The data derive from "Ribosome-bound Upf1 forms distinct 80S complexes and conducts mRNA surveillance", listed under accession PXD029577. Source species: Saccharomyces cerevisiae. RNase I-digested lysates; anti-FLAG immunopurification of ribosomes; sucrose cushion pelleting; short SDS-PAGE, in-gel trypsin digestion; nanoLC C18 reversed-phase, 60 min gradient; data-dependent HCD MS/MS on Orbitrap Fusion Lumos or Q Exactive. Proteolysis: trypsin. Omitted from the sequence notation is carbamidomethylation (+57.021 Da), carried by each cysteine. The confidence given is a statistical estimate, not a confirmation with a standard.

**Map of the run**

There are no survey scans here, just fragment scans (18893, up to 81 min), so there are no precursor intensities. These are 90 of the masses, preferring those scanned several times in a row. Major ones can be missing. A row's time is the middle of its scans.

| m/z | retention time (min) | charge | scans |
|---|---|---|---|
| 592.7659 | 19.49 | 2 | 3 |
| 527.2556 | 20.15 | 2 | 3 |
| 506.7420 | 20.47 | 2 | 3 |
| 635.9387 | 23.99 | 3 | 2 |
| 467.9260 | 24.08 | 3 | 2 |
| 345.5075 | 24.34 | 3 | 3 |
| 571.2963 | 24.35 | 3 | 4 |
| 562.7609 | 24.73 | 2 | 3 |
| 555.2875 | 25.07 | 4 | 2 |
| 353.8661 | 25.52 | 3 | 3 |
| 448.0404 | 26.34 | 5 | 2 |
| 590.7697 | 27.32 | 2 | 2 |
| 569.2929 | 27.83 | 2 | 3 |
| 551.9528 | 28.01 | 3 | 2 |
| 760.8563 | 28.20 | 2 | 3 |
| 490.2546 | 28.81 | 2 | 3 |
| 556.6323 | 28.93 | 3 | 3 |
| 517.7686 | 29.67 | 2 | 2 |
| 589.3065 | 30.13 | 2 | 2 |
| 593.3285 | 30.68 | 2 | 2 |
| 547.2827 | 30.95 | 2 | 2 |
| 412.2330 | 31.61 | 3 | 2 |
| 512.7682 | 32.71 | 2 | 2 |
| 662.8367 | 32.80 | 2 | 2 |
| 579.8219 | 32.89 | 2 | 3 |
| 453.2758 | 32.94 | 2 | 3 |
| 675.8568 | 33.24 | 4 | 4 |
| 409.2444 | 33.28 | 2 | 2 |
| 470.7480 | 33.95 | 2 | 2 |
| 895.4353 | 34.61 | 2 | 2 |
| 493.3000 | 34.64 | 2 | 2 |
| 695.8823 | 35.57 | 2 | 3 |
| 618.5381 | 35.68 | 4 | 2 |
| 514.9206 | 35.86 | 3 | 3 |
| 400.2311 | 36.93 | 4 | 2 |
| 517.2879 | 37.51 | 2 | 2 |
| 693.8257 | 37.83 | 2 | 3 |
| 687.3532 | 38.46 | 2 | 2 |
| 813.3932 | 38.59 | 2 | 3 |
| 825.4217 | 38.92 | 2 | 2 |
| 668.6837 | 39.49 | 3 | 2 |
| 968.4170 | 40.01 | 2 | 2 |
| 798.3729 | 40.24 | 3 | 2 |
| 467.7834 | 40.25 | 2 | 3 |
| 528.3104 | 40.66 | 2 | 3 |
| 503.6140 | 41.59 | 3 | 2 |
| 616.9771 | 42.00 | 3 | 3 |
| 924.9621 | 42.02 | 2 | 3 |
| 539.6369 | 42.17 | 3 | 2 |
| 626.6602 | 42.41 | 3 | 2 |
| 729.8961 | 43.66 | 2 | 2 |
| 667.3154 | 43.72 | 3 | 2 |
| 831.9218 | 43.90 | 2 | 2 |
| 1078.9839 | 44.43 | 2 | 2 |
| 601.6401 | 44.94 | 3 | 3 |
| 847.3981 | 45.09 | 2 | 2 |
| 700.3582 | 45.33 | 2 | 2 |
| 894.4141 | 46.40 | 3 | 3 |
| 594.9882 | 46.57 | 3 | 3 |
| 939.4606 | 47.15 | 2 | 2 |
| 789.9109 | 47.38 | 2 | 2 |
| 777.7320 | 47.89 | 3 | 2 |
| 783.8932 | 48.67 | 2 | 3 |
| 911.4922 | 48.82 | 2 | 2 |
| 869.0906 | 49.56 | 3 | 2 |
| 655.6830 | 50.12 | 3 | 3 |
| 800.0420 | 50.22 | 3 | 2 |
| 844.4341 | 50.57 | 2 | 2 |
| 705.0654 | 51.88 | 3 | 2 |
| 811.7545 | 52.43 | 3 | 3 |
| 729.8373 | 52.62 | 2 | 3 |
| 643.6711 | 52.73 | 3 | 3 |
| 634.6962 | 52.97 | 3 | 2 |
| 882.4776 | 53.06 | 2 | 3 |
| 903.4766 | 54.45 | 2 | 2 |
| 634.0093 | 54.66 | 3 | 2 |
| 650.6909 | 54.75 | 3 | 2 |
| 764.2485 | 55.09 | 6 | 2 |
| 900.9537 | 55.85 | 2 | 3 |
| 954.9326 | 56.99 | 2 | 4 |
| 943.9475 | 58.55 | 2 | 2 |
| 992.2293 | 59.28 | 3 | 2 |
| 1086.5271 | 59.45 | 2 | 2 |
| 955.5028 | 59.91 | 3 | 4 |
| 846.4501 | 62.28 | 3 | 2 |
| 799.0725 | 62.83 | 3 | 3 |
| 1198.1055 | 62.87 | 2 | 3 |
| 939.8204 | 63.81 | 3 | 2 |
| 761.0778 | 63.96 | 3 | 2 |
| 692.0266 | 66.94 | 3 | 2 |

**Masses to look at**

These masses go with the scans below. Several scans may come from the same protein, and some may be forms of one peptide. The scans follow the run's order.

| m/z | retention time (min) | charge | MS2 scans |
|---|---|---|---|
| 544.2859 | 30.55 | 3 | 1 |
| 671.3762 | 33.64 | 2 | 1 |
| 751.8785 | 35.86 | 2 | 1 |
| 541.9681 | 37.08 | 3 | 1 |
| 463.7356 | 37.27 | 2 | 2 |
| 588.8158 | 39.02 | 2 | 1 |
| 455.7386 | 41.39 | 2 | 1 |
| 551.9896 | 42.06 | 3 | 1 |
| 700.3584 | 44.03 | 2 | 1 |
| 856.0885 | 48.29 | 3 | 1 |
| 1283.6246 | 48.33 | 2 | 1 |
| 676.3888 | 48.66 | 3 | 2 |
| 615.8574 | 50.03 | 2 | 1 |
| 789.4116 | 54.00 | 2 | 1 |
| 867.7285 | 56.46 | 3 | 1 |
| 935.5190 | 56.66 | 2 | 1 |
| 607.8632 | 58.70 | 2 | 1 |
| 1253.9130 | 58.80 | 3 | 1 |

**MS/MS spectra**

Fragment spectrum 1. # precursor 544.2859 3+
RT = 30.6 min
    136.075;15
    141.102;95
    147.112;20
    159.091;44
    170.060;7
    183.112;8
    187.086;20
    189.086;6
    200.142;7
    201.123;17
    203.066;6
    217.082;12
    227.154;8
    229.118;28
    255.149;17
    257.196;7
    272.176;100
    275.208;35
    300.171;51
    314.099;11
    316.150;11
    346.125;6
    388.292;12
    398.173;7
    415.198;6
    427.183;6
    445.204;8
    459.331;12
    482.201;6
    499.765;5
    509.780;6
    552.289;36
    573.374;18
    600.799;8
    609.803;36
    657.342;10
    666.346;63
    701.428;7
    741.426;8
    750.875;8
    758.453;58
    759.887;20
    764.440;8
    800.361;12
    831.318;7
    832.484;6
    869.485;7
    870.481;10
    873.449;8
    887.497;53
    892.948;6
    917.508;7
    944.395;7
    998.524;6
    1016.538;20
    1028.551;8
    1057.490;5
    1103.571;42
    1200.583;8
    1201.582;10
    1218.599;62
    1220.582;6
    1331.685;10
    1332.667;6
Suggested sequence: IWLDSEEGQNAIKK [99%]
Matched peaks:
- y1, 147.112
- W immonium, 159.091
- int SE-CO, 189.086
- int LD-CO, 201.123
- int DS, 203.066
- int SE, 217.082
- int LD, 229.118
- y2-H2O, 257.196
- a2, 272.176
- y2, 275.208
- b2, 300.171
- int LDS, 316.150
- int SEE, 346.125
- y3, 388.292
- int WLD, 415.198
- y4, 459.331
- y9-H2O++, 499.765
- y10++, 552.289
- y5, 573.374
- y11-H2O++, 600.799
- y11++, 609.803
- y12-H2O++, 657.342
- y12++, 666.346
- y6, 701.428
- y7-NH3, 741.426
- y13-NH3++, 750.875
- y7, 758.453
- y8-H2O, 869.485
- y8, 887.497
- y9-H2O, 998.524
- y9, 1016.538
- y10, 1103.571
- y11-H2O, 1200.583
- y11-NH3, 1201.582
- y11, 1218.599
- y12, 1331.685

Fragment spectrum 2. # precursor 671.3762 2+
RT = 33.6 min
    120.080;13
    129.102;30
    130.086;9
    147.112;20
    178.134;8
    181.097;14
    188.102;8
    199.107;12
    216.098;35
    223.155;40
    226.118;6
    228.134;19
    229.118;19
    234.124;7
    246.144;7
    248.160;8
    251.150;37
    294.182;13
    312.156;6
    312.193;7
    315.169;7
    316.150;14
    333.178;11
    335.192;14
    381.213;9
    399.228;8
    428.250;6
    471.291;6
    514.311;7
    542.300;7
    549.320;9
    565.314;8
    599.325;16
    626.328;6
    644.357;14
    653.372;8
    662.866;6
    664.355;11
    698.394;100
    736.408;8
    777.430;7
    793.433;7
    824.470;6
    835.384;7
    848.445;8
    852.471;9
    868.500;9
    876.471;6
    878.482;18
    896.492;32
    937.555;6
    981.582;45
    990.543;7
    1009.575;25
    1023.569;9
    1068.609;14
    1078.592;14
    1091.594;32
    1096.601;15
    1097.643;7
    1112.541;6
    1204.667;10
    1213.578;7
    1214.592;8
Suggested sequence: HLTNVLDTISTK [90%]
Matched peaks:
- y1-H2O, 129.102
- y1-NH3, 130.086
- y1, 147.112
- a2, 223.155
- y2, 248.160
- b2, 251.150
- y3, 335.192
- int LTNV, 428.250
- y5, 549.320
- b5, 565.314
- p-NH3++, 662.866
- y6, 664.355
- y7, 777.430
- b7, 793.433
- b8-H2O, 876.471
- y9, 990.543
- y10, 1091.594
- y11, 1204.667

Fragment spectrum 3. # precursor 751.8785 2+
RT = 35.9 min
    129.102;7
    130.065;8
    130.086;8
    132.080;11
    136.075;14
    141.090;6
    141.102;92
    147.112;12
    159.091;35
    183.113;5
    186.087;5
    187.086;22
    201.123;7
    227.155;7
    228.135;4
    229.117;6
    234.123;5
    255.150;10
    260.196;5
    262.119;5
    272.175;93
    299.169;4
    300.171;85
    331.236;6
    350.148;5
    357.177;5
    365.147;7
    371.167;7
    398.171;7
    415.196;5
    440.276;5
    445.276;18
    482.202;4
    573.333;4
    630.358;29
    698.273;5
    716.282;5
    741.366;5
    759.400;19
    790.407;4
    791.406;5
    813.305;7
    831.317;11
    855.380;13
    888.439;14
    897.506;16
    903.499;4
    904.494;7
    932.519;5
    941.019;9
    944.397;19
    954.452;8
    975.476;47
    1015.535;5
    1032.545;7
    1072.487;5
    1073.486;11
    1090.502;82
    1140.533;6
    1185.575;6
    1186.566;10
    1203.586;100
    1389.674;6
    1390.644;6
Relative to scan 1, the neutral mass is about 128.09 Da lighter. The peaks in common include that scan's b2 and y1. Shifted by that mass: that scan's y3 to 260.196 (y2 here), y4 to 331.236 (y3 here), y5 to 445.276 (y4 here), y6 to 573.333 (y5 here), y7 to 630.358 (y6 here).
Suggested sequence: IWLDSEEGQNAIK [99%]
Matched peaks:
- y1-H2O, 129.102
- y1-NH3, 130.086
- y1, 147.112
- W immonium, 159.091
- int GQ, 186.087
- int LD-CO, 201.123
- int LD, 229.117
- y2, 260.196
- a2, 272.175
- b2, 300.171
- y3, 331.236
- int GQNA, 371.167
- int WLD, 415.196
- y4, 445.276
- y5, 573.333
- y6, 630.358
- y7, 759.400
- b7-H2O, 855.380
- y8, 888.439
- y9, 975.476
- y10-H2O, 1072.487
- y10-NH3, 1073.486
- y10, 1090.502
- y11-H2O, 1185.575
- y11-NH3, 1186.566
- y11, 1203.586
- y12, 1389.674

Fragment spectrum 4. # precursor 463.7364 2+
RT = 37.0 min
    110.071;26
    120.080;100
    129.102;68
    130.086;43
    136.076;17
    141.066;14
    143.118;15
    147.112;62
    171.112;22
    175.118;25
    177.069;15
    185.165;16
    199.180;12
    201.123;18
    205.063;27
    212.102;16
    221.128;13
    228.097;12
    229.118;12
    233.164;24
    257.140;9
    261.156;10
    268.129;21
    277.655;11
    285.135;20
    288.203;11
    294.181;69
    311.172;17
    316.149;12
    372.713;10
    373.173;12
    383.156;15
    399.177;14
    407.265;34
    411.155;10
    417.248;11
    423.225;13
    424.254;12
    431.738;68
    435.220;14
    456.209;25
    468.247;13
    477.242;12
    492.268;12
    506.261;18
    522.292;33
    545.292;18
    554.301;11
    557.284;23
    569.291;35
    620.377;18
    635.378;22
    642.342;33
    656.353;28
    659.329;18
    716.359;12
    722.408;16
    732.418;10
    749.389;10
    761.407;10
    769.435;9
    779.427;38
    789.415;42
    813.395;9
Suggested sequence: M(+15.99)GSLDLFK [99%]
Matched peaks:
- F immonium, 120.080
- y1-H2O, 129.102
- y1-NH3, 130.086
- b2-CH4SO, 141.066
- y1, 147.112
- a2, 177.069
- b2, 205.063
- b3-CH4SO, 228.097
- y2, 294.181
- int SLD, 316.149
- int GSLD, 373.173
- y3, 407.265
- p-CH4SO++, 431.738
- b5-CH4SO, 456.209
- y4, 522.292
- b6-CH4SO, 569.291
- y5, 635.378
- b7-CH4SO, 716.359
- y6, 722.408
- y7, 779.427

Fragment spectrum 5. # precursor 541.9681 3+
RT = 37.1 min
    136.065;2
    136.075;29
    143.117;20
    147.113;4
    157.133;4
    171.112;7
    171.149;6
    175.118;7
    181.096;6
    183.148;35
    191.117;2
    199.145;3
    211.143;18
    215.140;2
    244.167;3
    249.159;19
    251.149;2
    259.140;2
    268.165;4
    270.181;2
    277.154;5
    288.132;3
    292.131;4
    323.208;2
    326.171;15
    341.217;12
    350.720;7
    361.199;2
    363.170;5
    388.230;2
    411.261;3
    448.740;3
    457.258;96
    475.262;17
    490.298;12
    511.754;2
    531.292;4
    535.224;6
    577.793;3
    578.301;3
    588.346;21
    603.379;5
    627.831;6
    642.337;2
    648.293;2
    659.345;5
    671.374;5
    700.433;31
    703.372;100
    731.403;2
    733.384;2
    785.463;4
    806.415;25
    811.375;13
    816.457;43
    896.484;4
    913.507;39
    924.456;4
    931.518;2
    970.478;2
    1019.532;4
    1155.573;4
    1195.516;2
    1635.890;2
Suggested sequence: YLGPHNEIPLTLTR [90%]
Matched peaks:
- Y immonium, 136.075
- y1, 175.118
- a2, 249.159
- b2-H2O, 259.140
- b2, 277.154
- y6++, 350.720
- y4, 490.298
- y5, 603.379
- y6, 700.433
- b7, 811.375
- b8, 924.456

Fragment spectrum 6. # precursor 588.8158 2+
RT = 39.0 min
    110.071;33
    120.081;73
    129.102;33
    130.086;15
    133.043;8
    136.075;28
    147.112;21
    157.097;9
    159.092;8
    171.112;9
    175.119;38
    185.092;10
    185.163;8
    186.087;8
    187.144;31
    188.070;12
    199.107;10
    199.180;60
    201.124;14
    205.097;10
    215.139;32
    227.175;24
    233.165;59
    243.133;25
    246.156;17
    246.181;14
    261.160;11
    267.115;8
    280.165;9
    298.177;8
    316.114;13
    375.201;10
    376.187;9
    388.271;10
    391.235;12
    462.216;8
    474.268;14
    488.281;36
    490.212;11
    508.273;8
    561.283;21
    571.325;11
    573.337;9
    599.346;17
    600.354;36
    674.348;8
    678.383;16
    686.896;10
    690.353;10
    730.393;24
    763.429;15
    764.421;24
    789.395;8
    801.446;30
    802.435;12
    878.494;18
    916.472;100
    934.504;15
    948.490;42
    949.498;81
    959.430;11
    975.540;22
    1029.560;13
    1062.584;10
Suggested sequence: FIDAEIIEAR [99%]
Matched peaks:
- F immonium, 120.081
- y1, 175.119
- a2, 233.165
- y2, 246.156
- b2, 261.160
- int DAE, 316.114
- y3, 375.201
- b3, 376.187
- y4, 488.281
- y7, 801.446
- b7, 802.435
- y8, 916.472
- y9, 1029.560

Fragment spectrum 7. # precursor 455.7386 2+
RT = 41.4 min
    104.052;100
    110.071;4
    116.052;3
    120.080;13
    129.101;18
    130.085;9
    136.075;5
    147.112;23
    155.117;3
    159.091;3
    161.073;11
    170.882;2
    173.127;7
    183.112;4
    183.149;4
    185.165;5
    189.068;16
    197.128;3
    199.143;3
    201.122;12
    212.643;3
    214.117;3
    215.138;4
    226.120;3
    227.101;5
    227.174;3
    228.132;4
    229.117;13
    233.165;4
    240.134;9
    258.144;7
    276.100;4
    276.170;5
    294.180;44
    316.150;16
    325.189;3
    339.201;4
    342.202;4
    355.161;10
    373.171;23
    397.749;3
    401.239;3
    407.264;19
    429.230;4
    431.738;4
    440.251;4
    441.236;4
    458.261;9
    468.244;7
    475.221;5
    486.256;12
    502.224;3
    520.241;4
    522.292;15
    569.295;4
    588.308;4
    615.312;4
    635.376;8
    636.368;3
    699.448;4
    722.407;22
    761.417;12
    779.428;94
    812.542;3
Against scan 4, the neutral mass is about 16.00 Da lighter. The peaks in common include scan 4's y1, y2, y3, y4, y5, y6 and y7. Moved by the same mass: that scan's b2 to 189.068.
Suggested sequence: MGSLDLFK [99%]
Matched peaks:
- M immonium, 104.052
- F immonium, 120.080
- y1-H2O, 129.101
- y1-NH3, 130.085
- y1, 147.112
- a2, 161.073
- int SL-CO, 173.127
- int SL-H2O, 183.112
- b2, 189.068
- int SL, 201.122
- int LD, 229.117
- int GSL-H2O, 240.134
- int GSL, 258.144
- b3, 276.100
- y2-H2O, 276.170
- y2, 294.180
- int SLD, 316.150
- int LDL, 342.202
- int GSLD, 373.171
- y3, 407.264
- int SLDL, 429.230
- y4, 522.292
- y5, 635.376
- y6, 722.407
- y7-H2O, 761.417
- y7, 779.428

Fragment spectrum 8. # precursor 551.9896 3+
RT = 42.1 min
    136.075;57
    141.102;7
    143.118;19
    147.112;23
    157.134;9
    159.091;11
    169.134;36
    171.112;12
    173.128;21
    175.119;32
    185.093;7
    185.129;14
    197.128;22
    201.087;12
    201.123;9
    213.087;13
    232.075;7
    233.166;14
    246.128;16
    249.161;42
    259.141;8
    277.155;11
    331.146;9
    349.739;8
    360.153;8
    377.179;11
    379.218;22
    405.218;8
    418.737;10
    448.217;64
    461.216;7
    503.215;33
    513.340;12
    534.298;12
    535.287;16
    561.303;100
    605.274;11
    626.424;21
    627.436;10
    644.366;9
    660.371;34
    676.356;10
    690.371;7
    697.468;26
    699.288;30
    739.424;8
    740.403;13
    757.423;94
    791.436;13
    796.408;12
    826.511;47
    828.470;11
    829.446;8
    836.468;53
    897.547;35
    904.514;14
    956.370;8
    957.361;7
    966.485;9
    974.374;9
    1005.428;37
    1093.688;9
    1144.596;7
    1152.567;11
Suggested sequence: KALSILAEAPVLASDR [99%]
Matched peaks:
- int AL-CO, 157.134
- int PV-CO, 169.134
- int LS-CO, 173.128
- y1, 175.119
- int AL, 185.129
- int PV, 197.128
- int AE, 201.087
- int LS, 201.123
- y3-NH3, 360.153
- y3, 377.179
- y7++, 379.218
- y4, 448.217
- b5, 513.340
- y5, 561.303
- b6, 626.424
- y6, 660.371
- b7, 697.468
- y7-H2O, 739.424
- y7-NH3, 740.403
- y7, 757.423
- b8, 826.511
- y8, 828.470
- b9, 897.547
- b11, 1093.688

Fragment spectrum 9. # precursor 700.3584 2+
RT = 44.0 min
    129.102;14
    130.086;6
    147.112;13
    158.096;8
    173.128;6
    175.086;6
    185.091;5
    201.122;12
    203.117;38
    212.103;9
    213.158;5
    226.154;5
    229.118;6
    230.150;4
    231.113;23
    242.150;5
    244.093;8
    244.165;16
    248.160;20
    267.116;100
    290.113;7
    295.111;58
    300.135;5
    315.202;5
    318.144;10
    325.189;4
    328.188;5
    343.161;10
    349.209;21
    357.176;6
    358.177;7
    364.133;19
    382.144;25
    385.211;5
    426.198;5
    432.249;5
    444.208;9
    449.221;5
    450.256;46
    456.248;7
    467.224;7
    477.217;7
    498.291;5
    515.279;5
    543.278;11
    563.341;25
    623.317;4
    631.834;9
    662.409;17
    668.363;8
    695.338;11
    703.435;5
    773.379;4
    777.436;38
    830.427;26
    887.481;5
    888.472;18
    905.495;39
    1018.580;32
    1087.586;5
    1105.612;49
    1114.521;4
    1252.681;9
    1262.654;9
Suggested sequence: M(+15.99)FSLQDVITTTK [99%]
Matched peaks:
- y1-H2O, 129.102
- y1-NH3, 130.086
- y1, 147.112
- int SL-CO, 173.128
- int SL, 201.122
- int VI, 213.158
- y2-H2O, 230.150
- b2-CH4SO, 231.113
- int LQ, 242.150
- int QD, 244.093
- y2, 248.160
- a2, 267.116
- b2, 295.111
- b3-CH4SO, 318.144
- int DVI, 328.188
- int QDV, 343.161
- y3, 349.209
- int LQD, 357.176
- b3-H2O, 364.133
- b3, 382.144
- y4-H2O, 432.249
- int SLQD, 444.208
- y4, 450.256
- int LQDV, 456.248
- b4-H2O, 477.217
- y5, 563.341
- y6, 662.409
- p-CH4SO++, 668.363
- b7-CH4SO, 773.379
- y7, 777.436
- y8-H2O, 887.481
- y8-NH3, 888.472
- y8, 905.495
- y9, 1018.580
- y10, 1105.612
- y11, 1252.681

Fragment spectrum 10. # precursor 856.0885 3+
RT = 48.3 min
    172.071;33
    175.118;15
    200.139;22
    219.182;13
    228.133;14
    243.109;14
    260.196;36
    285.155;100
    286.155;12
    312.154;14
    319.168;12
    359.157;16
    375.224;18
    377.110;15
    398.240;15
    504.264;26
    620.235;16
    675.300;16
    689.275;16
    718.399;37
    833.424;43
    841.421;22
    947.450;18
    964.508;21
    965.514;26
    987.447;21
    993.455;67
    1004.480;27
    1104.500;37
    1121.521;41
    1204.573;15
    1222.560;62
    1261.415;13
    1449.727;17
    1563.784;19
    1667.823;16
Suggested sequence: NGLLSNNQYINLTQCDTLEDLK [99%]
Matched peaks:
- b2, 172.071
- int IN-CO, 200.139
- int IN, 228.133
- int NQ, 243.109
- y2, 260.196
- b3, 285.155
- y3, 375.224
- int CDT, 377.110
- b4, 398.240
- y4, 504.264
- y6, 718.399
- y7, 833.424
- b8, 841.421
- b9-NH3, 987.447
- y8, 993.455
- b9, 1004.480
- y9-NH3, 1104.500
- y9, 1121.521
- y10, 1222.560

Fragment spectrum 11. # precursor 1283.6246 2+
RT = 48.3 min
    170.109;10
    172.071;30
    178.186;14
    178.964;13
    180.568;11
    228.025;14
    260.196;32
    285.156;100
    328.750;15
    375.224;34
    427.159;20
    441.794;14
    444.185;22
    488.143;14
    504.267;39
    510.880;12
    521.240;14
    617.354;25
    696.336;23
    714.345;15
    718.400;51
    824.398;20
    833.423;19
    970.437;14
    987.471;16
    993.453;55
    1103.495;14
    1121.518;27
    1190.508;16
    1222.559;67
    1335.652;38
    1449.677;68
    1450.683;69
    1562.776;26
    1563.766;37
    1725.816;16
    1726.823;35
The same neutral mass as scan 10, in a different charge state and at about the same time. Shared peaks include scan 10's y2, y3, y4, y6, y7, y8, y9 and y10.
Suggested sequence: NGLLSNNQYINLTQCDTLEDLK [99%]
Matched peaks:
- b2, 172.071
- y2, 260.196
- b3, 285.156
- y3, 375.224
- int SNNQ, 444.185
- y4, 504.267
- y5, 617.354
- b7-NH3, 696.336
- y6, 718.400
- b8-NH3, 824.398
- y7, 833.423
- y8, 993.453
- y9-H2O, 1103.495
- y9, 1121.518
- y10, 1222.559
- y11, 1335.652
- y12, 1449.677
- y12 iso1, 1450.683
- y13, 1562.776
- y13 iso1, 1563.766
- y14, 1725.816

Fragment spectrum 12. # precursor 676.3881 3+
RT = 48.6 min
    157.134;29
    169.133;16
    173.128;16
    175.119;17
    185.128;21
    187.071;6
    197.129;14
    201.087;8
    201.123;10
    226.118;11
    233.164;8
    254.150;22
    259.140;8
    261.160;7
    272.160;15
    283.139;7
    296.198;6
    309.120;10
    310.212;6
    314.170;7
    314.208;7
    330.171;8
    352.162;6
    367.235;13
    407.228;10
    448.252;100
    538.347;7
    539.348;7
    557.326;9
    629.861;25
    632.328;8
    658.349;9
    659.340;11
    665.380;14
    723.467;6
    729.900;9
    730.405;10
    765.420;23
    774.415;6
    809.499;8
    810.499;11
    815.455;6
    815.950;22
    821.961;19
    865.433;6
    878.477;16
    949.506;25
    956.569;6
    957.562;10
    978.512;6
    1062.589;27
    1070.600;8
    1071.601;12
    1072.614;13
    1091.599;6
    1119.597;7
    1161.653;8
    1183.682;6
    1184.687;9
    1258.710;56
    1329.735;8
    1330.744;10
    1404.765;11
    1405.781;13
Suggested sequence: ALSILAEAPVLASDRLPYK [99%]
Matched peaks:
- a2, 157.134
- int PV-CO, 169.133
- int LS-CO, 173.128
- b2, 185.128
- int PV, 197.129
- int AE, 201.087
- int LS, 201.123
- b3-H2O, 254.150
- b3, 272.160
- int LSI-H2O, 296.198
- int PVL, 310.212
- int LAE, 314.170
- int LSI, 314.208
- b4-H2O, 367.235
- y3, 407.228
- y11++, 629.861
- y12++, 665.380
- y13++, 729.900
- y13++ iso1, 730.405
- y14++, 765.420
- y6-NH3, 774.415
- y15++, 821.961
- y7, 878.477
- y8, 949.506
- y9, 1062.589
- y10, 1161.653
- y11, 1258.710

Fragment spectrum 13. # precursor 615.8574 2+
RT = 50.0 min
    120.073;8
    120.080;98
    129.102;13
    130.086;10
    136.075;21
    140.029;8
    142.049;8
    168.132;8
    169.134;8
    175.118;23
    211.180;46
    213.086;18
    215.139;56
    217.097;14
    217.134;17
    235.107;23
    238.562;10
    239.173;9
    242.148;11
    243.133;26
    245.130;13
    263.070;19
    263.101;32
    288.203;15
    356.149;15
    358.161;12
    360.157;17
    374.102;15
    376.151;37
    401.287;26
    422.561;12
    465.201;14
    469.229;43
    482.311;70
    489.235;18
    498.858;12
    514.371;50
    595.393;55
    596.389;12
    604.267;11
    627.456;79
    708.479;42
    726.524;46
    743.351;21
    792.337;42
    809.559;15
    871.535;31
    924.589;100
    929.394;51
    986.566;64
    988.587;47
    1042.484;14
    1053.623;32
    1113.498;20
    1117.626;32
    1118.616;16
Suggested sequence: IEDM(+15.99)VLLLLR [99%]
Matched peaks:
- y1, 175.118
- a2, 215.139
- b2, 243.133
- y2, 288.203
- b3, 358.161
- y3, 401.287
- y4, 514.371
- b5, 604.267
- y5, 627.456
- y6, 726.524
- y7-CH4SO, 809.559
- y8-CH4SO, 924.589
- y8, 988.587
- y9, 1117.626

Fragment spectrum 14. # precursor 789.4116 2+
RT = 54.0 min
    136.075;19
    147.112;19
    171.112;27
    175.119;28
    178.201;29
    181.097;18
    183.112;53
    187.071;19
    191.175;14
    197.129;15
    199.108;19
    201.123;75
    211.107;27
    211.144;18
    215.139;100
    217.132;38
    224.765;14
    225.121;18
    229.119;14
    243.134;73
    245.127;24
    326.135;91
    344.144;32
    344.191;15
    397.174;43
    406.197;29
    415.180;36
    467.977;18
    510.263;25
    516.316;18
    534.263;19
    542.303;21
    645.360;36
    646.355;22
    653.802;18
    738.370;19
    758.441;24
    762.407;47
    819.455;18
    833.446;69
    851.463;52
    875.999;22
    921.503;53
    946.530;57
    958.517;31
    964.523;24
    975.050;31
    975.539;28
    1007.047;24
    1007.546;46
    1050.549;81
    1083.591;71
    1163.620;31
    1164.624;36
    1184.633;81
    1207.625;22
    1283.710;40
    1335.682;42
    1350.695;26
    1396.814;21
Suggested sequence: EVDAIEYLEQQLK [90%]
Matched peaks:
- Y immonium, 136.075
- y1, 147.112
- a2, 201.123
- b2-H2O, 211.107
- b2, 229.119
- b3-H2O, 326.135
- b3, 344.144
- b4-H2O, 397.174
- int IEY, 406.197
- b4, 415.180
- b5-H2O, 510.263
- y4, 516.316
- y5, 645.360
- y6, 758.441
- y7, 921.503
- y8, 1050.549
- y9, 1163.620
- y9 iso1, 1164.624

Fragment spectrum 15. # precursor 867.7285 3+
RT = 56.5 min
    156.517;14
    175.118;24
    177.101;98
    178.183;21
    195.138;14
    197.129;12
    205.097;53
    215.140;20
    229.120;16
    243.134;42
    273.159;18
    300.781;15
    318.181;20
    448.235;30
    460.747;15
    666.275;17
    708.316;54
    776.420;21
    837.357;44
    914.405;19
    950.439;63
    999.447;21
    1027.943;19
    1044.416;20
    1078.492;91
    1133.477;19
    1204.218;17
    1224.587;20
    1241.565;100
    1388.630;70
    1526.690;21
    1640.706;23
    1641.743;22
Suggested sequence: GFLETGNLEDHFYQLEMELCR [99%]
Matched peaks:
- y1, 175.118
- a2, 177.101
- b2, 205.097
- int LE-CO, 215.140
- int LE, 243.134
- b3, 318.181
- y3, 448.235
- y5, 708.316
- y6, 837.357
- y7, 950.439
- y8, 1078.492
- y9, 1241.565
- y10, 1388.630
- y12, 1640.706

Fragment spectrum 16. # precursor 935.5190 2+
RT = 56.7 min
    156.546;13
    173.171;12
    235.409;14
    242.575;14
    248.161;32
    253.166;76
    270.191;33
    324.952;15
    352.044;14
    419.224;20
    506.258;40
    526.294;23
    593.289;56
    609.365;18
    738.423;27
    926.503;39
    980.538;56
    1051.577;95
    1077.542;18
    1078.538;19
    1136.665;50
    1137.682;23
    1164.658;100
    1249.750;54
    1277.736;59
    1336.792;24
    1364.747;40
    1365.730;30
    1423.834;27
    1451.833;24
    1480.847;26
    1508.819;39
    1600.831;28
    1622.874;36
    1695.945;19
Suggested sequence: IRPLEELEALLSSGNTK [99%]
Matched peaks:
- y2, 248.161
- b2-NH3, 253.166
- b2, 270.191
- y4, 419.224
- y5, 506.258
- b9++, 526.294
- y6, 593.289
- b5, 609.365
- b6, 738.423
- p-H2O++, 926.503
- b8, 980.538
- b9, 1051.577
- a10, 1136.665
- b10, 1164.658
- a11, 1249.750
- b11, 1277.736
- b13, 1451.833
- b14, 1508.819
- y15, 1600.831
- b15, 1622.874

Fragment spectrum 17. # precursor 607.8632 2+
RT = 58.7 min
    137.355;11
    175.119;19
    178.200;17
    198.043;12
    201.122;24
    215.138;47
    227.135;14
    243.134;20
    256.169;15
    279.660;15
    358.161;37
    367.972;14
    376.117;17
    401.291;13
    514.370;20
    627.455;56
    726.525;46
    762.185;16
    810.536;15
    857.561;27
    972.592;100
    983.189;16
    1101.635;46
Relative to scan 13, this peptide measures about 15.99 Da lighter. Recurring here: scan 13's b2, b3, y1, y3, y4, y5 and y6. Moved by the same mass: that scan's y8 to 972.592, y9 to 1101.635.
Suggested sequence: IEDMVLLLLR [99%]
Matched peaks:
- y1, 175.119
- a2, 215.138
- b2, 243.134
- b3, 358.161
- int EDM, 376.117
- y3, 401.291
- y4, 514.370
- y5, 627.455
- y6, 726.525
- y7, 857.561
- y8, 972.592
- y9, 1101.635

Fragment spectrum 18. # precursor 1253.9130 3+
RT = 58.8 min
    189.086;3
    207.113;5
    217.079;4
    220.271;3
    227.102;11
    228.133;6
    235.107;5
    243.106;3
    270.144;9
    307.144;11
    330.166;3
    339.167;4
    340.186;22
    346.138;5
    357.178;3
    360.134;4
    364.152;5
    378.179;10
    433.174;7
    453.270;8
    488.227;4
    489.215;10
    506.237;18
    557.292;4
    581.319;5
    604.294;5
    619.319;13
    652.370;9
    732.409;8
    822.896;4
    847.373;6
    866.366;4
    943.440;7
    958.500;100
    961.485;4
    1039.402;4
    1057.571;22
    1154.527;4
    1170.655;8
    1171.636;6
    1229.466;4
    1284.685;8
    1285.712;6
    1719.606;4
Suggested sequence: STVSTQNENTNEDESFESFSELNLVPELIQACK [90%]
Matched peaks:
- b2, 189.086
- int SF-CO, 207.113
- int ES, 217.079
- int PE, 227.102
- int LN, 228.133
- int SF, 235.107
- int QN, 243.106
- b3-H2O, 270.144
- y2, 307.144
- int SEL, 330.166
- int PEL, 340.186
- int ESF-H2O, 346.138
- b4-H2O, 357.178
- int QAC, 360.134
- int ESF, 364.152
- y3, 378.179
- int PELI, 453.270
- y4-H2O, 488.227
- y4-NH3, 489.215
- y4, 506.237
- b6, 604.294
- y5, 619.319
- y6, 732.409
- b8, 847.373
- y8, 958.500
- y9, 1057.571
- y10, 1170.655
- y11, 1284.685

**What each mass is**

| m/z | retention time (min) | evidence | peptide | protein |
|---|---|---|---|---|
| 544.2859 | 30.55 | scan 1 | IWLDSEEGQNAIKK | HMG1 |
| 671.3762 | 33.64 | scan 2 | HLTNVLDTISTK | SWI6 |
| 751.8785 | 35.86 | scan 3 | IWLDSEEGQNAIK | HMG1 |
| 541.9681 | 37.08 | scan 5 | YLGPHNEIPLTLTR | SWI6 |
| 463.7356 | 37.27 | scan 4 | M(+15.99)GSLDLFK | RRP3 |
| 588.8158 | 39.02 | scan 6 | FIDAEIIEAR | CSC1 |
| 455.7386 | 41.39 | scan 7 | MGSLDLFK | RRP3 |
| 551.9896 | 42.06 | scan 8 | KALSILAEAPVLASDR | HMG1 |
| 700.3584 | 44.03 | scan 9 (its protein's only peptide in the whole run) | M(+15.99)FSLQDVITTTK | ERG28 (rests on one peptide) |
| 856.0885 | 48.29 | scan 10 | NGLLSNNQYINLTQCDTLEDLK | VMA6 |
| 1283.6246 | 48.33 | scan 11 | NGLLSNNQYINLTQCDTLEDLK | VMA6 |
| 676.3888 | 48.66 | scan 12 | ALSILAEAPVLASDRLPYK | HMG1 |
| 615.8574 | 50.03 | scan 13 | IEDM(+15.99)VLLLLR | HMG1 |
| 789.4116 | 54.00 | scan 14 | EVDAIEYLEQQLK | CSC1 |
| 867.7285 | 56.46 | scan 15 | GFLETGNLEDHFYQLEMELCR | VMA6 |
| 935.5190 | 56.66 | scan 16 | IRPLEELEALLSSGNTK | HMG1 |
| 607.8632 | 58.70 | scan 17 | IEDMVLLLLR | HMG1 |
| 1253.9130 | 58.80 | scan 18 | STVSTQNENTNEDESFESFSELNLVPELIQACK | RRP3 |

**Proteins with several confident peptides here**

- Scans 1, 3, 8, 12, 13, 16 and 17: 6 peptides of 3-hydroxy-3-methylglutaryl-coenzyme A reductase 1 (HMG1, P12683). These scans cover residues 480-489, 598-614, 651-670 and 762-775 of its 1054 residues.
- Scans 2 and 5: 2 peptides of Regulatory protein SWI6 (SWI6, P09959). These scans cover residues 9-22 and 736-747 of its 803 residues.
- Scans 4, 7 and 18: 2 peptides of ATP-dependent rRNA helicase RRP3 (RRP3, P38712). These scans cover residues 65-97 and 361-368 of its 501 residues.
- Scans 6 and 14: 2 peptides of Calcium permeable stress-gated cation channel 1 (CSC1, Q06538). These scans cover residues 352-374 of its 782 residues.
- Scans 10, 11 and 15: 2 peptides of V-type proton ATPase subunit d (VMA6, P32366). These scans cover residues 22-43 and 277-297 of its 345 residues.